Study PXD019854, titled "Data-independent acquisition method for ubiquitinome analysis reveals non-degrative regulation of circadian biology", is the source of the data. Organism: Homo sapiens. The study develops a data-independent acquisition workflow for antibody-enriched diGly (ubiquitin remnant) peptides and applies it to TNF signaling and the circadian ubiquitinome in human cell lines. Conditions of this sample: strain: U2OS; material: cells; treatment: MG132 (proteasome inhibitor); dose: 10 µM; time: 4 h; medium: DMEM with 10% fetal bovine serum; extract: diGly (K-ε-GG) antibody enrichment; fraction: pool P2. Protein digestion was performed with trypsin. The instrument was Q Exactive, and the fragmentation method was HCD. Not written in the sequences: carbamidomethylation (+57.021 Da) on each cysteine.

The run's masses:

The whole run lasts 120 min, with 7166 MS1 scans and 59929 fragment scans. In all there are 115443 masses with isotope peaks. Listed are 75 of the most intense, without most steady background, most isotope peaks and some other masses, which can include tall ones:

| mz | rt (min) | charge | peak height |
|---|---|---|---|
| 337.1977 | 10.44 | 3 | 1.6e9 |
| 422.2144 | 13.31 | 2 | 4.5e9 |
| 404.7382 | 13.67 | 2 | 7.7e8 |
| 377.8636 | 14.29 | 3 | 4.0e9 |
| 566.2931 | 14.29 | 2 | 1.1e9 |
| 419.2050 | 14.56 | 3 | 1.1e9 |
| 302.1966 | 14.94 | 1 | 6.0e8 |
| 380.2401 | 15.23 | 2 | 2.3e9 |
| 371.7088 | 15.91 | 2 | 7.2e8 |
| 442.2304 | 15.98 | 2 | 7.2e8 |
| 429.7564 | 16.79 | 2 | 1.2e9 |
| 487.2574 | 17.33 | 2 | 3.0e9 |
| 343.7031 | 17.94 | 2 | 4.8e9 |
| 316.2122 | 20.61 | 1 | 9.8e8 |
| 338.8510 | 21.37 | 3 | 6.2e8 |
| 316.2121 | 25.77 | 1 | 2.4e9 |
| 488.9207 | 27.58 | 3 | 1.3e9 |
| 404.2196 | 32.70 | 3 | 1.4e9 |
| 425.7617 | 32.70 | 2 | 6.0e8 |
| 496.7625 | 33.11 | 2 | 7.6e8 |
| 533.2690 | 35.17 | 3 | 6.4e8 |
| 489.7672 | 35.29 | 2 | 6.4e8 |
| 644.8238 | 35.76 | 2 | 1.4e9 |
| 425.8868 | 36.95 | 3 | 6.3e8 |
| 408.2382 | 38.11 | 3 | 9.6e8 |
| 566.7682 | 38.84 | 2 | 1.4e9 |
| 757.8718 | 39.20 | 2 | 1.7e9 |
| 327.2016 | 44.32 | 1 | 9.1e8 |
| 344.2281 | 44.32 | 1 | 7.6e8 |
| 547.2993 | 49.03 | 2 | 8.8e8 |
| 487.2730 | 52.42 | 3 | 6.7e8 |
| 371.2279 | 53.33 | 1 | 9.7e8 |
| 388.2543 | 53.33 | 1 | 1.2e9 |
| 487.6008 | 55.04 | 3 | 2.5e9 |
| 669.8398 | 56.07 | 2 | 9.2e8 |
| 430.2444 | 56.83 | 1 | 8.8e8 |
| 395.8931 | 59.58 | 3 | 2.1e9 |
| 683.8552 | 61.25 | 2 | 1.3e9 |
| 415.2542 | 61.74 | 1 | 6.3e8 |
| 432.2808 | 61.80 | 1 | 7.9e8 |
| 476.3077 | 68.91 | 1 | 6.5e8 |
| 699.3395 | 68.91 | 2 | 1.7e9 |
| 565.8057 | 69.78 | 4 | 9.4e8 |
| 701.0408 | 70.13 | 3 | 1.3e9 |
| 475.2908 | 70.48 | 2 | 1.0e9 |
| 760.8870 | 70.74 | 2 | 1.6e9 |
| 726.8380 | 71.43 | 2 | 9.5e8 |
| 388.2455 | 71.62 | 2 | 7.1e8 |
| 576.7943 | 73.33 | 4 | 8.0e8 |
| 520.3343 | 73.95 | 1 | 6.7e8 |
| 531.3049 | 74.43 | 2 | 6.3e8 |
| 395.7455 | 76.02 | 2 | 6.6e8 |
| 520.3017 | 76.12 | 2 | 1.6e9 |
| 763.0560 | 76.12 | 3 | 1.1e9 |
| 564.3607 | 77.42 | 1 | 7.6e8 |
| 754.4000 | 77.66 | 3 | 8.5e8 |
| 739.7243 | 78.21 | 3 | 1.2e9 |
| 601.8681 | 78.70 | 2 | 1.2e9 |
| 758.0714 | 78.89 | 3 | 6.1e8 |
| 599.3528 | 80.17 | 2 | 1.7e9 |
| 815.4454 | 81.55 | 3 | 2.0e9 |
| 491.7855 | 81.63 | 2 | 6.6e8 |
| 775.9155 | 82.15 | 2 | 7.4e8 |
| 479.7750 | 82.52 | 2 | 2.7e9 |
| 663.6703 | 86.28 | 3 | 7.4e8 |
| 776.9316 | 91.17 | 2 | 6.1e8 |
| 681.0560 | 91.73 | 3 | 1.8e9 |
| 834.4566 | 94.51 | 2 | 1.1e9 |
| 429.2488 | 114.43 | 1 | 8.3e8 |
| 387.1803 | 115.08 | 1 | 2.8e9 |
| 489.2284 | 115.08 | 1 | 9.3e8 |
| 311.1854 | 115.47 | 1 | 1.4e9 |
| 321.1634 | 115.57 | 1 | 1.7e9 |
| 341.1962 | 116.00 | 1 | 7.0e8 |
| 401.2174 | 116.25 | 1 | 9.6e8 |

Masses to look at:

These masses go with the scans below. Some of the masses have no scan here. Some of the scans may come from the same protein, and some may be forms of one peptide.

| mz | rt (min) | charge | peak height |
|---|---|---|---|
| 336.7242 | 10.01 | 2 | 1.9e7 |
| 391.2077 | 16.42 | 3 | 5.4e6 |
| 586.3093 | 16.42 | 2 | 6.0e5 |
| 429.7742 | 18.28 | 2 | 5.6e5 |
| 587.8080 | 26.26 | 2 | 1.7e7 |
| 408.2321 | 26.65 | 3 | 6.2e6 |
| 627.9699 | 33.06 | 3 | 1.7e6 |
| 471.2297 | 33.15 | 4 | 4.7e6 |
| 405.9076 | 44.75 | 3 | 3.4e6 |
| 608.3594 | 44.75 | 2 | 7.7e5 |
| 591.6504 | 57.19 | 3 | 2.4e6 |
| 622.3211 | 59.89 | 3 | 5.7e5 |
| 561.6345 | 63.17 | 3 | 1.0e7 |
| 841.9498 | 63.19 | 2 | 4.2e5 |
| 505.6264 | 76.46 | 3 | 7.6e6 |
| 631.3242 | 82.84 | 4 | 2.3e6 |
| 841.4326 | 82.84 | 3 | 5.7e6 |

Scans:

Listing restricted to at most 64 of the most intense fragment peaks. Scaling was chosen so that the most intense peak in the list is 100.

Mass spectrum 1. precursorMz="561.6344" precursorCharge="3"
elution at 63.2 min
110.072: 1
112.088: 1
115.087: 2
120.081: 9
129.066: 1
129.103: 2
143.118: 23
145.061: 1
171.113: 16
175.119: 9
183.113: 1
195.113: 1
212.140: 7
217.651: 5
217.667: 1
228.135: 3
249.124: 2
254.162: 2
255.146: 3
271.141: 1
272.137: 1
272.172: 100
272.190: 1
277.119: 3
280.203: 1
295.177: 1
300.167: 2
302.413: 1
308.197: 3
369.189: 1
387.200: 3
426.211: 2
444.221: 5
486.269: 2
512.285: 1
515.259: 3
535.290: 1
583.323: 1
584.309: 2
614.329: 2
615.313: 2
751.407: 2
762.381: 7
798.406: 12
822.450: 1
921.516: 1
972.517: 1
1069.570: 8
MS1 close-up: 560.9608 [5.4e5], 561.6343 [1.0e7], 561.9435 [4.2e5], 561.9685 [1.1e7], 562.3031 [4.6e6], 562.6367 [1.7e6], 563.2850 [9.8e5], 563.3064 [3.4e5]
Matched peaks:
  175.119 y1
  272.172 y2
  387.200 y3
  486.269 y4
  615.313 y5
  762.381 y6
  972.517 y8
  1069.570 y9
  535.290 y9^2
  171.113 b2
  228.135 b3
  614.329 b6
  921.516 b9
  254.162 y2-H2O
  255.146 y2-NH3
  369.189 y3-H2O
  143.118 a2
  129.066 int. AG
  145.061 int. GS
  195.113 int. PP
  249.124 int. FE-CO
  277.119 int. FE
  300.167 int. GK[+114.0429]
  308.197 int. PPI
  444.221 int. GSGK[+114.0429]
  584.309 int. PPIFE
  112.088 immonium R-NH3
  120.081 immonium F
Possible identities:
1. VAGSGK[+114.0429]PPIFEVDPR	0.99
Protein: E3 ubiquitin-protein ligase TRAF7 (TRAF7, Q6Q0C0)

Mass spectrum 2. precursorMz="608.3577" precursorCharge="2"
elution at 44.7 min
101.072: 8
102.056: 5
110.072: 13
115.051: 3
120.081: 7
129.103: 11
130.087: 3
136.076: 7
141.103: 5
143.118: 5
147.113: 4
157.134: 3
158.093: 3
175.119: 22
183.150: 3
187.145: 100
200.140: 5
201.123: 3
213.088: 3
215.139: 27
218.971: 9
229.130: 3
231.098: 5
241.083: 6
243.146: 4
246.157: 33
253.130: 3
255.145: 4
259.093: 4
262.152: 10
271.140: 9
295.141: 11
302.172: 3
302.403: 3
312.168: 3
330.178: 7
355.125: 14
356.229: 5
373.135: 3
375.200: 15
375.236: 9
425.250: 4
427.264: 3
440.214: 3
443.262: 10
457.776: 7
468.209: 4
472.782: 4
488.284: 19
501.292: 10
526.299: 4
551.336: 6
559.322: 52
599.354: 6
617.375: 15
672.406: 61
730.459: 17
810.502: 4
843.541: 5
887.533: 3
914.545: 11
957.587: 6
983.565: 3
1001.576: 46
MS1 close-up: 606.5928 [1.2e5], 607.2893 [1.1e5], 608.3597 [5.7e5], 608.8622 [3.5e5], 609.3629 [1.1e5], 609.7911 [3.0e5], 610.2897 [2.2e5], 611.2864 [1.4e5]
Matched peaks:
  175.119 y1
  246.157 y2
  375.200 y3
  488.284 y4
  559.322 y5
  672.406 y6
  914.545 y7
  457.776 y7^2
  1001.576 y8
  501.292 y8^2
  215.139 b2
  302.172 b3
  158.093 y1-NH3
  229.130 y2-NH3
  983.565 y8-H2O
  526.299 b4-H2O
  187.145 a2
  599.354 precursor-H2O^2
  201.123 int. LS
  312.168 int. SK[+114.0429]-H2O
  330.178 int. SK[+114.0429]
  356.229 int. K[+114.0429]L
  425.250 int. LSK[+114.0429]-H2O
  443.262 int. LSK[+114.0429]
  102.056 immonium E
Possible identities:
1. TLSK[+114.0429]LALEAR	0.99
Protein: Intraflagellar transport protein 172 homolog (IFT172, Q9UG01)

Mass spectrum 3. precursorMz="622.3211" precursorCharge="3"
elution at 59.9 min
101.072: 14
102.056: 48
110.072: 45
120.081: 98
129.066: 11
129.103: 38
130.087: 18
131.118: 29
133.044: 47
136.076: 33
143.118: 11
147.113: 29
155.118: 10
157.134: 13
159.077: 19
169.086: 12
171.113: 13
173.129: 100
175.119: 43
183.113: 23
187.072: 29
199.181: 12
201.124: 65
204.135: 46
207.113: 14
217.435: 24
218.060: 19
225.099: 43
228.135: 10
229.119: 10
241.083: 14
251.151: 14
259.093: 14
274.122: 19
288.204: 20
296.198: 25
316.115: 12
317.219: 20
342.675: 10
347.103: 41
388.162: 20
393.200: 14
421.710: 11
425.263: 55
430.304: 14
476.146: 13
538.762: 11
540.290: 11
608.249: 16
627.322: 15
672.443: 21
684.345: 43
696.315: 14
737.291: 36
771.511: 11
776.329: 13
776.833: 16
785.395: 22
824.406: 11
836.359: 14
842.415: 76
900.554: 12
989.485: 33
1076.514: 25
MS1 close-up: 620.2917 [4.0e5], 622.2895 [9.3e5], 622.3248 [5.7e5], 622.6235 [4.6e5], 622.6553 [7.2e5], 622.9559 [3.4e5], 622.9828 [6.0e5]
Matched peaks:
  147.113 y1
  204.135 y2
  317.219 y3
  430.304 y4
  672.443 y5
  771.511 y6
  900.554 y7
  225.099 b2
  388.162 b3
  608.249 b5
  737.291 b6
  836.359 b7
  129.103 y1-H2O
  130.087 y1-NH3
  102.056 immonium E
  110.072 immonium H
  136.076 immonium Y
Possible identities:
1. SHYGYEVEEVK[+114.0429]ILGK	0.99
Protein: Intraflagellar transport protein 172 homolog (IFT172, Q9UG01)
Looks chimeric with: LSLCGEESFGTGSDHIR, 3+, precursor 622.29. Ions: y1 175.119, b2 201.124, y2 288.204, y3 425.263, y4 540.290, y5 627.322, y6 684.345, y7 785.395, y8 842.415, y9 989.485, y10 1076.514

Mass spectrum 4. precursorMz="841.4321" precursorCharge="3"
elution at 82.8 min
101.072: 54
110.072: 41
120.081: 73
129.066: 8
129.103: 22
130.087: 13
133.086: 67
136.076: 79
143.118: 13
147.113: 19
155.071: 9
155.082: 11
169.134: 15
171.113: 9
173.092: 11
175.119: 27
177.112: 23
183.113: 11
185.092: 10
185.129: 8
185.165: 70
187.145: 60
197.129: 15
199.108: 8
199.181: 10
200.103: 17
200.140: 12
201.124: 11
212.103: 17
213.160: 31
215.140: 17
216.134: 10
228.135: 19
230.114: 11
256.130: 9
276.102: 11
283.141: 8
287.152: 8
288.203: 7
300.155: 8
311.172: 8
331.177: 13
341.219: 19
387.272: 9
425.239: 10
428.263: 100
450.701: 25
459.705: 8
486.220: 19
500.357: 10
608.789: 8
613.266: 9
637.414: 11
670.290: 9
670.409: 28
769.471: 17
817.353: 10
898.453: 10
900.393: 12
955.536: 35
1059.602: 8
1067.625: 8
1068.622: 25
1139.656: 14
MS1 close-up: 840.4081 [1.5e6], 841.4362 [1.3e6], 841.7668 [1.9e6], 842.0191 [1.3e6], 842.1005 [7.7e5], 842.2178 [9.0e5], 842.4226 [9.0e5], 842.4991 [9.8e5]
Matched peaks:
  175.119 y1
  428.263 y4
  769.471 y6
  955.536 y8
  1068.622 y9
  1139.656 y10
  213.160 b2
  341.219 b3
  425.239 b4-NH3
  185.165 a2
  300.155 int. AID
  101.072 immonium Q
  136.076 immonium Y
Possible identities:
1. LVQTTYECLM[+15.9949]QAIDAVK[+114.0429]PGVR	0.90
Protein: Methionine aminopeptidase 1 (METAP1, P53582)

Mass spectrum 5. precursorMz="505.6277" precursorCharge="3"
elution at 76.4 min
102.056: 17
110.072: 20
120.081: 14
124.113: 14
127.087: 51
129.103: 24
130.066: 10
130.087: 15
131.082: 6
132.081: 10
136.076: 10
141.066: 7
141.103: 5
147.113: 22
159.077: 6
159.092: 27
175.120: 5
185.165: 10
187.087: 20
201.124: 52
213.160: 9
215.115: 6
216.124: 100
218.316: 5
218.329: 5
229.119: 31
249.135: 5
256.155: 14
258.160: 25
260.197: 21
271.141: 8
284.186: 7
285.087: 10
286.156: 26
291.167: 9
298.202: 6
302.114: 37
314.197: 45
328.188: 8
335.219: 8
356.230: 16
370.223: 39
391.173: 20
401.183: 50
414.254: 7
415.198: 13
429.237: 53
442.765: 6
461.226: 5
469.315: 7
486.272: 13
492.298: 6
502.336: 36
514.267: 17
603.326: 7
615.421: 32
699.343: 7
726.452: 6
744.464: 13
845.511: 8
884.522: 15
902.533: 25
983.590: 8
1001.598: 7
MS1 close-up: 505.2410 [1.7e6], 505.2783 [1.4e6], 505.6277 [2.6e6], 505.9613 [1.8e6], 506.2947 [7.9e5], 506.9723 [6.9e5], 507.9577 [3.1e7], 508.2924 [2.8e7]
Matched peaks:
  147.113 y1
  260.197 y2
  502.336 y3
  615.421 y4
  744.464 y5
  845.511 y6
  902.533 y7
  1001.598 y8
  286.156 b2
  401.183 b3
  514.267 b4
  129.103 y1-H2O
  130.087 y1-NH3
  726.452 y5-H2O
  414.254 y6-H2O^2
  884.522 y7-H2O
  442.765 y7-H2O^2
  983.590 y8-H2O
  492.298 y8-H2O^2
  258.160 a2
  486.272 a4
  328.188 int. DIV
  415.198 int. WDI
  469.315 int. LK[+114.0429]L
  102.056 immonium E
  159.092 immonium W
Possible identities:
1. VWDIVGTELK[+114.0429]LK	0.90
Protein: E3 ubiquitin-protein ligase TRAF7 (TRAF7, Q6Q0C0)

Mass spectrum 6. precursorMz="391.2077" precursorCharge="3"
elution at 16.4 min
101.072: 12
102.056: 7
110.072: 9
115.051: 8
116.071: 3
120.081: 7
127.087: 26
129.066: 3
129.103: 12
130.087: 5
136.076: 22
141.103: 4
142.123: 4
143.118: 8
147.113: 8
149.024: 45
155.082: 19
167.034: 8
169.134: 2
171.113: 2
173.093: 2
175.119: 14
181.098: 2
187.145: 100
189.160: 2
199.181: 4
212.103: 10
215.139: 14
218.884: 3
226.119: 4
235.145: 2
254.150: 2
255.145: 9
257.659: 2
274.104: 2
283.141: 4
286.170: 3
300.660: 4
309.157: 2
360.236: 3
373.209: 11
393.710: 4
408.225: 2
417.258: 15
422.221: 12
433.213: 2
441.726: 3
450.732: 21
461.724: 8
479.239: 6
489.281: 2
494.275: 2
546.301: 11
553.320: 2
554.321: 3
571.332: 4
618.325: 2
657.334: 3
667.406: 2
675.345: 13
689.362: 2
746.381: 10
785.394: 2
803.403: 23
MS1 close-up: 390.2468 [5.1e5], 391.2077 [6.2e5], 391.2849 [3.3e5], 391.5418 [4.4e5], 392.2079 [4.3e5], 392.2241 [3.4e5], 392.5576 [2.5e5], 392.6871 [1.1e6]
Matched peaks:
  175.119 y1
  417.258 y2
  546.301 y3
  675.345 y4
  746.381 y5
  803.403 y6
  450.732 y7^2
  479.239 y8^2
  215.139 b2
  657.334 y4-H2O
  785.394 y6-H2O
  441.726 y7-H2O^2
  254.150 b3-H2O
  408.225 b5-H2O
  187.145 a2
  101.072 int. GA-CO
  127.087 int. GP-CO
  129.066 int. GA
  143.118 int. LG-CO
  155.082 int. GP
  171.113 int. LG
  212.103 int. GPG
  226.119 int. PGA
  283.141 int. GPGA
  102.056 immonium E
Possible identities:
1. TLGPGAEEK[+114.0429]R	0.99
Protein: Pleckstrin homology domain-containing family A member 5 (PLEKHA5, Q9HAU0)

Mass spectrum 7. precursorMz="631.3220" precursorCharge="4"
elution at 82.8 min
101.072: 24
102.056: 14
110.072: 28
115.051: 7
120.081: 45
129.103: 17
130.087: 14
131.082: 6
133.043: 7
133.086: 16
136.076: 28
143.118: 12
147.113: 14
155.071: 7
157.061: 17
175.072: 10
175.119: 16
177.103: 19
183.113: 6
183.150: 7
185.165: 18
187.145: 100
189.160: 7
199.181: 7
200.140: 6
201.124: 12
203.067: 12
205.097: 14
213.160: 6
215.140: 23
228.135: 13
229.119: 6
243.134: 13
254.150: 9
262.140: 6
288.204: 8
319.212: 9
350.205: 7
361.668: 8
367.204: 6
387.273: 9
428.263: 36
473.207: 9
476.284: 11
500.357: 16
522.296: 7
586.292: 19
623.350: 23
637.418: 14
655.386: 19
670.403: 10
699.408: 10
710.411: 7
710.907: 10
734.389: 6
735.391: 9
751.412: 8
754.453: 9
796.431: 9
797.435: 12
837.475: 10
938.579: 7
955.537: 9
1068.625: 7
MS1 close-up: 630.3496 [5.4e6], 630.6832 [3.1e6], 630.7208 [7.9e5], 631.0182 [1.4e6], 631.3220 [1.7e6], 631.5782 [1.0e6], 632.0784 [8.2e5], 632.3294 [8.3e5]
The same neutral mass as scan 4, in a different charge state and at about the same time. Shared peaks include that scan's b2, y1, y4, y8 and y9.
Matched peaks:
  175.119 y1
  428.263 y4
  670.403 y5
  955.537 y8
  1068.625 y9
  213.160 b2
  185.165 a2
  101.072 immonium Q
  102.056 immonium E
  133.043 immonium C(cam)
  136.076 immonium Y
Possible identities:
1. LVQTTYECLM[+15.9949]QAIDAVK[+114.0429]PGVR	0.90
Protein: Methionine aminopeptidase 1 (METAP1, P53582)

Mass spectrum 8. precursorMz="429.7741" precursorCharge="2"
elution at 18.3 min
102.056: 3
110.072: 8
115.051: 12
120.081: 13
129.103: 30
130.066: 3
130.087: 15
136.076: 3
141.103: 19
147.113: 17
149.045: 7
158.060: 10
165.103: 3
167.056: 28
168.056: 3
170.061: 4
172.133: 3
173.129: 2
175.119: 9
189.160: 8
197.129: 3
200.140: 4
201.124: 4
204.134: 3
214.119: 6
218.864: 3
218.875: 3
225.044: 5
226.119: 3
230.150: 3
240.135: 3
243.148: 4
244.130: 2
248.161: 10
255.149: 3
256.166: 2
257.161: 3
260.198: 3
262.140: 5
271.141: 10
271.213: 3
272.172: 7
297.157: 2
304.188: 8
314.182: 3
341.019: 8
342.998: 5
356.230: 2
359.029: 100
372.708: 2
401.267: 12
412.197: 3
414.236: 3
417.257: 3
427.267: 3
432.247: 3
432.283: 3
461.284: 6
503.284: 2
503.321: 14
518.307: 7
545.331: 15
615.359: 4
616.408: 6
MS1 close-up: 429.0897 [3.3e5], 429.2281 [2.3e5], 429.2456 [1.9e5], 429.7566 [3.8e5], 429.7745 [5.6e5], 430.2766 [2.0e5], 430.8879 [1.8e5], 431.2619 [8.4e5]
Matched peaks:
  147.113 y1
  248.161 y2
  432.283 y4
  503.321 y5
  616.408 y6
  356.230 b2
  427.267 b3
  129.103 y1-H2O
  130.087 y1-NH3
  230.150 y2-H2O
Possible identities:
1. K[+114.0429]LAAITK	0.90
Protein: Protein MCM10 homolog (MCM10, Q7L590)

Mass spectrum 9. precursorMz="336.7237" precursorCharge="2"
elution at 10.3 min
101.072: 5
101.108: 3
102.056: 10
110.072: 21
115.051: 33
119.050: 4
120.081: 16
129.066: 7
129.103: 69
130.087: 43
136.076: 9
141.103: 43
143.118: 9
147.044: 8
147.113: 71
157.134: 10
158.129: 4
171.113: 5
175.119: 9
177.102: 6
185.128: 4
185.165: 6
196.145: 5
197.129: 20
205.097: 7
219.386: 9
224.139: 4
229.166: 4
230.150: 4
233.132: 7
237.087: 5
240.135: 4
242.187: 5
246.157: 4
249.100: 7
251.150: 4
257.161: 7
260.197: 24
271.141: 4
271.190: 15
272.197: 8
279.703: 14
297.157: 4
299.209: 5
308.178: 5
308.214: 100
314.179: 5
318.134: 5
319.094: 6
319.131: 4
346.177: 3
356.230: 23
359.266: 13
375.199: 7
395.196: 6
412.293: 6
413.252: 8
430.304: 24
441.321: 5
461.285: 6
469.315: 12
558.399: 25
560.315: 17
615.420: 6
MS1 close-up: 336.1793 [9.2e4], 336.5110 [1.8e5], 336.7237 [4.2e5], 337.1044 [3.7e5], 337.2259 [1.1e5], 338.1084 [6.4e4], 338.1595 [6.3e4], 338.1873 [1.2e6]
Matched peaks: nothing assigned
Possible identities: no confident match

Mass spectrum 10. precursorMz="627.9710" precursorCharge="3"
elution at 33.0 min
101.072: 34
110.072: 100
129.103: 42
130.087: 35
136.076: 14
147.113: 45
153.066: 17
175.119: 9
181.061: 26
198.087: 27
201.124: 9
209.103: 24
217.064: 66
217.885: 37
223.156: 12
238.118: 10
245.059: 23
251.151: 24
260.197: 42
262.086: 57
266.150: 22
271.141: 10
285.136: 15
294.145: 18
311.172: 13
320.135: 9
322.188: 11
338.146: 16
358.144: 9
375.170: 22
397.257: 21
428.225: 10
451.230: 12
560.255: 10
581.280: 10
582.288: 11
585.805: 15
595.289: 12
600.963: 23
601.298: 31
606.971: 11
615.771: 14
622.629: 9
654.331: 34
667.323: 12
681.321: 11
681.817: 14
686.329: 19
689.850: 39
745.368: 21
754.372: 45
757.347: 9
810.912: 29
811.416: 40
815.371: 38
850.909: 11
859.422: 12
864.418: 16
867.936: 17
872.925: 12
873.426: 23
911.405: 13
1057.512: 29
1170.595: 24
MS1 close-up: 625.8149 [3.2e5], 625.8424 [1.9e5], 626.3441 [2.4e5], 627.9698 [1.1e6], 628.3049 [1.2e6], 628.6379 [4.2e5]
Matched peaks:
  147.113 y1
  260.197 y2
  397.257 y3
  686.329 y5
  815.371 y6
  1057.512 y7
  1170.595 y8
  585.805 y8^2
  654.331 y9^2
  689.850 y10^2
  754.372 y11^2
  810.912 y12^2
  867.936 y13^2
  262.086 b2
  375.170 b3
  129.103 y1-H2O
  130.087 y1-NH3
  745.368 y11-H2O^2
  859.422 y13-NH3^2
  198.087 b2-CH4SO
  245.059 b2-NH3
  311.172 b3-CH4SO
  358.144 b3-NH3
  209.103 int. AH
  223.156 int. HL-CO
  251.151 int. HL
  320.135 int. EAH-H2O
  322.188 int. AHL
  338.146 int. EAH
  451.230 int. LEAH
  110.072 immonium H
  811.416 y12^2 M+1
Possible identities:
1. M[+15.9949]NLEAHLK[+114.0429]ECEHIK	0.99
Protein: E3 ubiquitin-protein ligase TRAF7 (TRAF7, Q6Q0C0)

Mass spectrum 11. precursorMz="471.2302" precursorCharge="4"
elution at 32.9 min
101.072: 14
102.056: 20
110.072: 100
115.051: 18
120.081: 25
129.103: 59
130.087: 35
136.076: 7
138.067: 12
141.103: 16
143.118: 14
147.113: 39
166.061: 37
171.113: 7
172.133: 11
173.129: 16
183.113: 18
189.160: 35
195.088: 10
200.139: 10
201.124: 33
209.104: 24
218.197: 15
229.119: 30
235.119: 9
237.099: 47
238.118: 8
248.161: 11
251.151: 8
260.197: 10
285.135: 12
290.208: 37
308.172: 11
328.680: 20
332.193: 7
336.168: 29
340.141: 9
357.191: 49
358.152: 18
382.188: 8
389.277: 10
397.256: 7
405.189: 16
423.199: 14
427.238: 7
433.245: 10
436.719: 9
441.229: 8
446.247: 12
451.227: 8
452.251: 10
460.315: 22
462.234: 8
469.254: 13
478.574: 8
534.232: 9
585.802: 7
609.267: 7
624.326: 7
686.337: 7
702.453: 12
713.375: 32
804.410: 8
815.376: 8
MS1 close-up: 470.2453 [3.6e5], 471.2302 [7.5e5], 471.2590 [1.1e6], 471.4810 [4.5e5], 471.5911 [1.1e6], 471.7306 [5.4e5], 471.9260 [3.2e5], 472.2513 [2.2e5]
The same neutral mass as scan 10, at another charge and at about the same time. Shared peaks include scan 10's y1, y2, y3, y5, y6 and y8^2.
Matched peaks:
  147.113 y1
  260.197 y2
  397.256 y3
  686.337 y5
  815.376 y6
  585.802 y8^2
  129.103 y1-H2O
  130.087 y1-NH3
  102.056 immonium E
  110.072 immonium H
Possible identities:
1. M[+15.9949]NLEAHLK[+114.0429]ECEHIK	0.90
Protein: E3 ubiquitin-protein ligase TRAF7 (TRAF7, Q6Q0C0)

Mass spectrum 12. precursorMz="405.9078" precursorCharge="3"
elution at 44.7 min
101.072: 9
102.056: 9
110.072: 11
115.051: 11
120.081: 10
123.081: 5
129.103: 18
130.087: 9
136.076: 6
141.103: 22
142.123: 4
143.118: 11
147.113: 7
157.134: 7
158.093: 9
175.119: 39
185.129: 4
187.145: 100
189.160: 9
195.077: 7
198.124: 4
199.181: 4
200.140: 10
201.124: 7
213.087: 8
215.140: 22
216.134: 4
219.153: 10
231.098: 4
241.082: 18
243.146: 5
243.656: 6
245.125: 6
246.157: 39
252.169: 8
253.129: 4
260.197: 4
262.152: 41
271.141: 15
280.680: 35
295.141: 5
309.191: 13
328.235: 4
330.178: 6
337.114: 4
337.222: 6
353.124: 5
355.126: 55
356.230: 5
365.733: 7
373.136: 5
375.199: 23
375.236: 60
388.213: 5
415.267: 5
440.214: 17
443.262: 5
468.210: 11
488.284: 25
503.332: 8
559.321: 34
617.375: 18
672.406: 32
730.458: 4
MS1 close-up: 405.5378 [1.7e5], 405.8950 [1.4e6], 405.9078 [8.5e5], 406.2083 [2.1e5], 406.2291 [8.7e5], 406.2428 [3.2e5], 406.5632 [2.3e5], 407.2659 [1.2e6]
The same neutral mass as scan 2, in a different charge state and at about the same time. Recurring here: scan 2's b2, y1, y2, y3, y4, y5 and y6.
Matched peaks:
  175.119 y1
  246.157 y2
  375.199 y3
  488.284 y4
  559.321 y5
  672.406 y6
  215.140 b2
  158.093 y1-NH3
  187.145 a2
  443.262 int. LSK[+114.0429]
  102.056 immonium E
Possible identities:
1. TLSK[+114.0429]LALEAR	0.99
Protein: Intraflagellar transport protein 172 homolog (IFT172, Q9UG01)

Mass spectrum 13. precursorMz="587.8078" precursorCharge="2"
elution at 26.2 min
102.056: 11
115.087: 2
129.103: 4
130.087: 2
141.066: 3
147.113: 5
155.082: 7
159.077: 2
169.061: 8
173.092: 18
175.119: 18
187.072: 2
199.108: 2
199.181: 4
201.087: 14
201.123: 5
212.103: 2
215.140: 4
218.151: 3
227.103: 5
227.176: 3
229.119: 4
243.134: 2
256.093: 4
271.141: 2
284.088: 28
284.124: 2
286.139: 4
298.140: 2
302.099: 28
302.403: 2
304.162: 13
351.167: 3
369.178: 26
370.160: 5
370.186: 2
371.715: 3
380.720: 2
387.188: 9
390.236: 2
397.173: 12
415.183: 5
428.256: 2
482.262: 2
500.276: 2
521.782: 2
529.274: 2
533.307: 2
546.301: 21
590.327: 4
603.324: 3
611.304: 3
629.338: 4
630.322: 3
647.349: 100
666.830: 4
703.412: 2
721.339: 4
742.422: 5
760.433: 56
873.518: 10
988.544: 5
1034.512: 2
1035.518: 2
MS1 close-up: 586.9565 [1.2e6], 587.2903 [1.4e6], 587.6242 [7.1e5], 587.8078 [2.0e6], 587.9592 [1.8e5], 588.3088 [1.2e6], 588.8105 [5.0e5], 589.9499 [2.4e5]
Matched peaks:
  175.119 y1
  304.162 y2
  546.301 y3
  647.349 y4
  760.433 y5
  380.720 y5^2
  873.518 y6
  988.544 y7
  187.072 b2
  302.099 b3
  415.183 b4
  529.274 y3-NH3
  629.338 y4-H2O
  630.322 y4-NH3
  742.422 y5-H2O
  371.715 y5-H2O^2
  428.256 y6-H2O^2
  169.061 b2-H2O
  284.088 b3-H2O
  397.173 b4-H2O
  611.304 b6-H2O
  102.056 a1
  159.077 a2
  387.188 a4
  199.181 int. LL-CO
  201.123 int. DL-CO
  215.140 int. LT
  227.176 int. LL
  229.119 int. DL
  286.139 int. GDL
Possible identities:
1. EGDLLTK[+114.0429]ER	0.99
Protein: Cytoplasmic FMR1-interacting protein 1 (CYFIP1, Q7L576) (or a close relative)

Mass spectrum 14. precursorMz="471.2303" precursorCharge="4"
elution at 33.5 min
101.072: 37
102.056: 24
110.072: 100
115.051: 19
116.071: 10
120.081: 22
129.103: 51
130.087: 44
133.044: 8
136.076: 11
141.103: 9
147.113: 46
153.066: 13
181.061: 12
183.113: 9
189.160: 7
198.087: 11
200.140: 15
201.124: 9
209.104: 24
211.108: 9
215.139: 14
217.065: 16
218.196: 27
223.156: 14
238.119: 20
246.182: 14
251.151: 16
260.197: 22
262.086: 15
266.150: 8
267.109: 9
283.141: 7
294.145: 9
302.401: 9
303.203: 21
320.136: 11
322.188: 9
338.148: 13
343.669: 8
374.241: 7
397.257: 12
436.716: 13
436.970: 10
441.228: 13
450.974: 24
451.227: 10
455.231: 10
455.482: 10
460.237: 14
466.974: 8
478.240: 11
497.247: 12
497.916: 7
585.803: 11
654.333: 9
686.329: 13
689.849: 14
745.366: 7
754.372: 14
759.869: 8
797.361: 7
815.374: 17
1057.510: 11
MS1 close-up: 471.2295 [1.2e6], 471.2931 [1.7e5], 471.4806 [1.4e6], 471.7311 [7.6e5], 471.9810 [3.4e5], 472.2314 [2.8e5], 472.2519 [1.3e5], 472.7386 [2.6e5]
Same precursor as scan 11. The peaks in common include that scan's y1, y2, y3, y5, y6 and y8^2.
Matched peaks:
  147.113 y1
  260.197 y2
  397.257 y3
  686.329 y5
  343.669 y5^2
  815.374 y6
  1057.510 y7
  585.803 y8^2
  654.333 y9^2
  689.849 y10^2
  460.237 y10^3
  754.372 y11^2
  262.086 b2
  129.103 y1-H2O
  130.087 y1-NH3
  797.361 y6-H2O
  745.366 y11-H2O^2
  198.087 b2-CH4SO
  455.231 precursor-CH4SO^4
  466.974 precursor-NH3^4
  320.136 int. EAH-H2O
  322.188 int. AHL
  338.148 int. EAH
  102.056 immonium E
  110.072 immonium H
  133.044 immonium C(cam)
  455.482 precursor-CH4SO^4 M+1
Possible identities:
1. M[+15.9949]NLEAHLK[+114.0429]ECEHIK	0.99
Protein: E3 ubiquitin-protein ligase TRAF7 (TRAF7, Q6Q0C0)

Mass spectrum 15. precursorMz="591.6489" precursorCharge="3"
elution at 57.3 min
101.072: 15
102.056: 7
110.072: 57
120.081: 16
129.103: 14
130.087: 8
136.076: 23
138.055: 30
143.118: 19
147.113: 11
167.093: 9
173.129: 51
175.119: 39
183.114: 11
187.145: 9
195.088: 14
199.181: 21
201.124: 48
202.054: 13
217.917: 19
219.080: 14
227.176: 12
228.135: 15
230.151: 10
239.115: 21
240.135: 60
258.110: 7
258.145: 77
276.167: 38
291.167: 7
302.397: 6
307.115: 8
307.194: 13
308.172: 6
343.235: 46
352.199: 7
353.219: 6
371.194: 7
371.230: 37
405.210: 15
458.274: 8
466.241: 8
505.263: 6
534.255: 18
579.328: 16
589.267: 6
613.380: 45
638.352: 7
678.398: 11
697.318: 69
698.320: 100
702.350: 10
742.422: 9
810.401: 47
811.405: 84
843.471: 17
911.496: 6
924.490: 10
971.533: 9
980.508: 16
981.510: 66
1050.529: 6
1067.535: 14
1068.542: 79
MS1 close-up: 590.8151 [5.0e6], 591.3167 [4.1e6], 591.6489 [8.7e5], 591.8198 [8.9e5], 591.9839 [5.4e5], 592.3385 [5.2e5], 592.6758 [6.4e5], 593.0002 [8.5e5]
Matched peaks:
  175.119 y1
  613.380 y4
  307.194 y4^2
  742.422 y5
  843.471 y6
  971.533 y7
  219.080 b2
  589.267 b6
  702.350 b7
  638.352 b7-CH4SO
  101.072 immonium Q
  102.056 immonium E
Possible identities:
1. AM[+15.9949]LDAALVQTEPVK[+114.0429]R at M+1	0.80
2. AM[+15.9949]LDAALVQ[+0.9840]TEPVK[+114.0429]R	0.05
Either deamidation, or the instrument picked a heavier isotope.
Protein: Pleckstrin homology domain-containing family A member 5 (PLEKHA5, Q9HAU0)

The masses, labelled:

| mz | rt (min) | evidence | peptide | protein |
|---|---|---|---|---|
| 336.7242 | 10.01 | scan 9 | not assigned | - |
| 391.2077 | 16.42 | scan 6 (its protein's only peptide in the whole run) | TLGPGAEEK[+114.0429]R | PLEKHA5 (rests on one peptide) |
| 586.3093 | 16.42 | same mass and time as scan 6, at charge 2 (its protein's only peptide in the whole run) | TLGPGAEEK[+114.0429]R | PLEKHA5 (rests on one peptide) |
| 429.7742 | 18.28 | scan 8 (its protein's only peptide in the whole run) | K[+114.0429]LAAITK | MCM10 (rests on one peptide) |
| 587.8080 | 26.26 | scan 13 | EGDLLTK[+114.0429]ER | CYFIP1 (or a close relative) |
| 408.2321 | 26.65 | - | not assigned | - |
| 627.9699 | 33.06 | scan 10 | M[+15.9949]NLEAHLK[+114.0429]ECEHIK | TRAF7 |
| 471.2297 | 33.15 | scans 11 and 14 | M[+15.9949]NLEAHLK[+114.0429]ECEHIK | TRAF7 |
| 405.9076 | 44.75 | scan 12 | TLSK[+114.0429]LALEAR | IFT172 |
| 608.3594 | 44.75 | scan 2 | TLSK[+114.0429]LALEAR | IFT172 |
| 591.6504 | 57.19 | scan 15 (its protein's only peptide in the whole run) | AM[+15.9949]LDAALVQTEPVK[+114.0429]R at M+1 (uncertain) | PLEKHA5 (rests on one peptide) |
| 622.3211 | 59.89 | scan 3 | SHYGYEVEEVK[+114.0429]ILGK | IFT172 |
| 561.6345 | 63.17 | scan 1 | VAGSGK[+114.0429]PPIFEVDPR | TRAF7 |
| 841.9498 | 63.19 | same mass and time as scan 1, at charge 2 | VAGSGK[+114.0429]PPIFEVDPR | TRAF7 |
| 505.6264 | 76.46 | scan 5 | VWDIVGTELK[+114.0429]LK | TRAF7 |
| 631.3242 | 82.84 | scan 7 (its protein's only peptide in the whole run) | LVQTTYECLM[+15.9949]QAIDAVK[+114.0429]PGVR | METAP1 (rests on one peptide) |
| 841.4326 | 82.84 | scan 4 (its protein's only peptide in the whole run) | LVQTTYECLM[+15.9949]QAIDAVK[+114.0429]PGVR | METAP1 (rests on one peptide) |

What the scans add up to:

- Scans 1, 5, 10, 11 and 14: 3 peptides of E3 ubiquitin-protein ligase TRAF7 (TRAF7, Q6Q0C0). These scans cover residues 194-208, 245-258 and 502-513 of its 670 residues.
- Scans 2, 3 and 12: 2 peptides of Intraflagellar transport protein 172 homolog (IFT172, Q9UG01). These scans cover residues 351-365 and 630-639 of its 1749 residues.
- Scans 6 and 15: 2 peptides of Pleckstrin homology domain-containing family A member 5 (PLEKHA5, Q9HAU0). These scans cover residues 262-276 and 483-492 of its 1116 residues.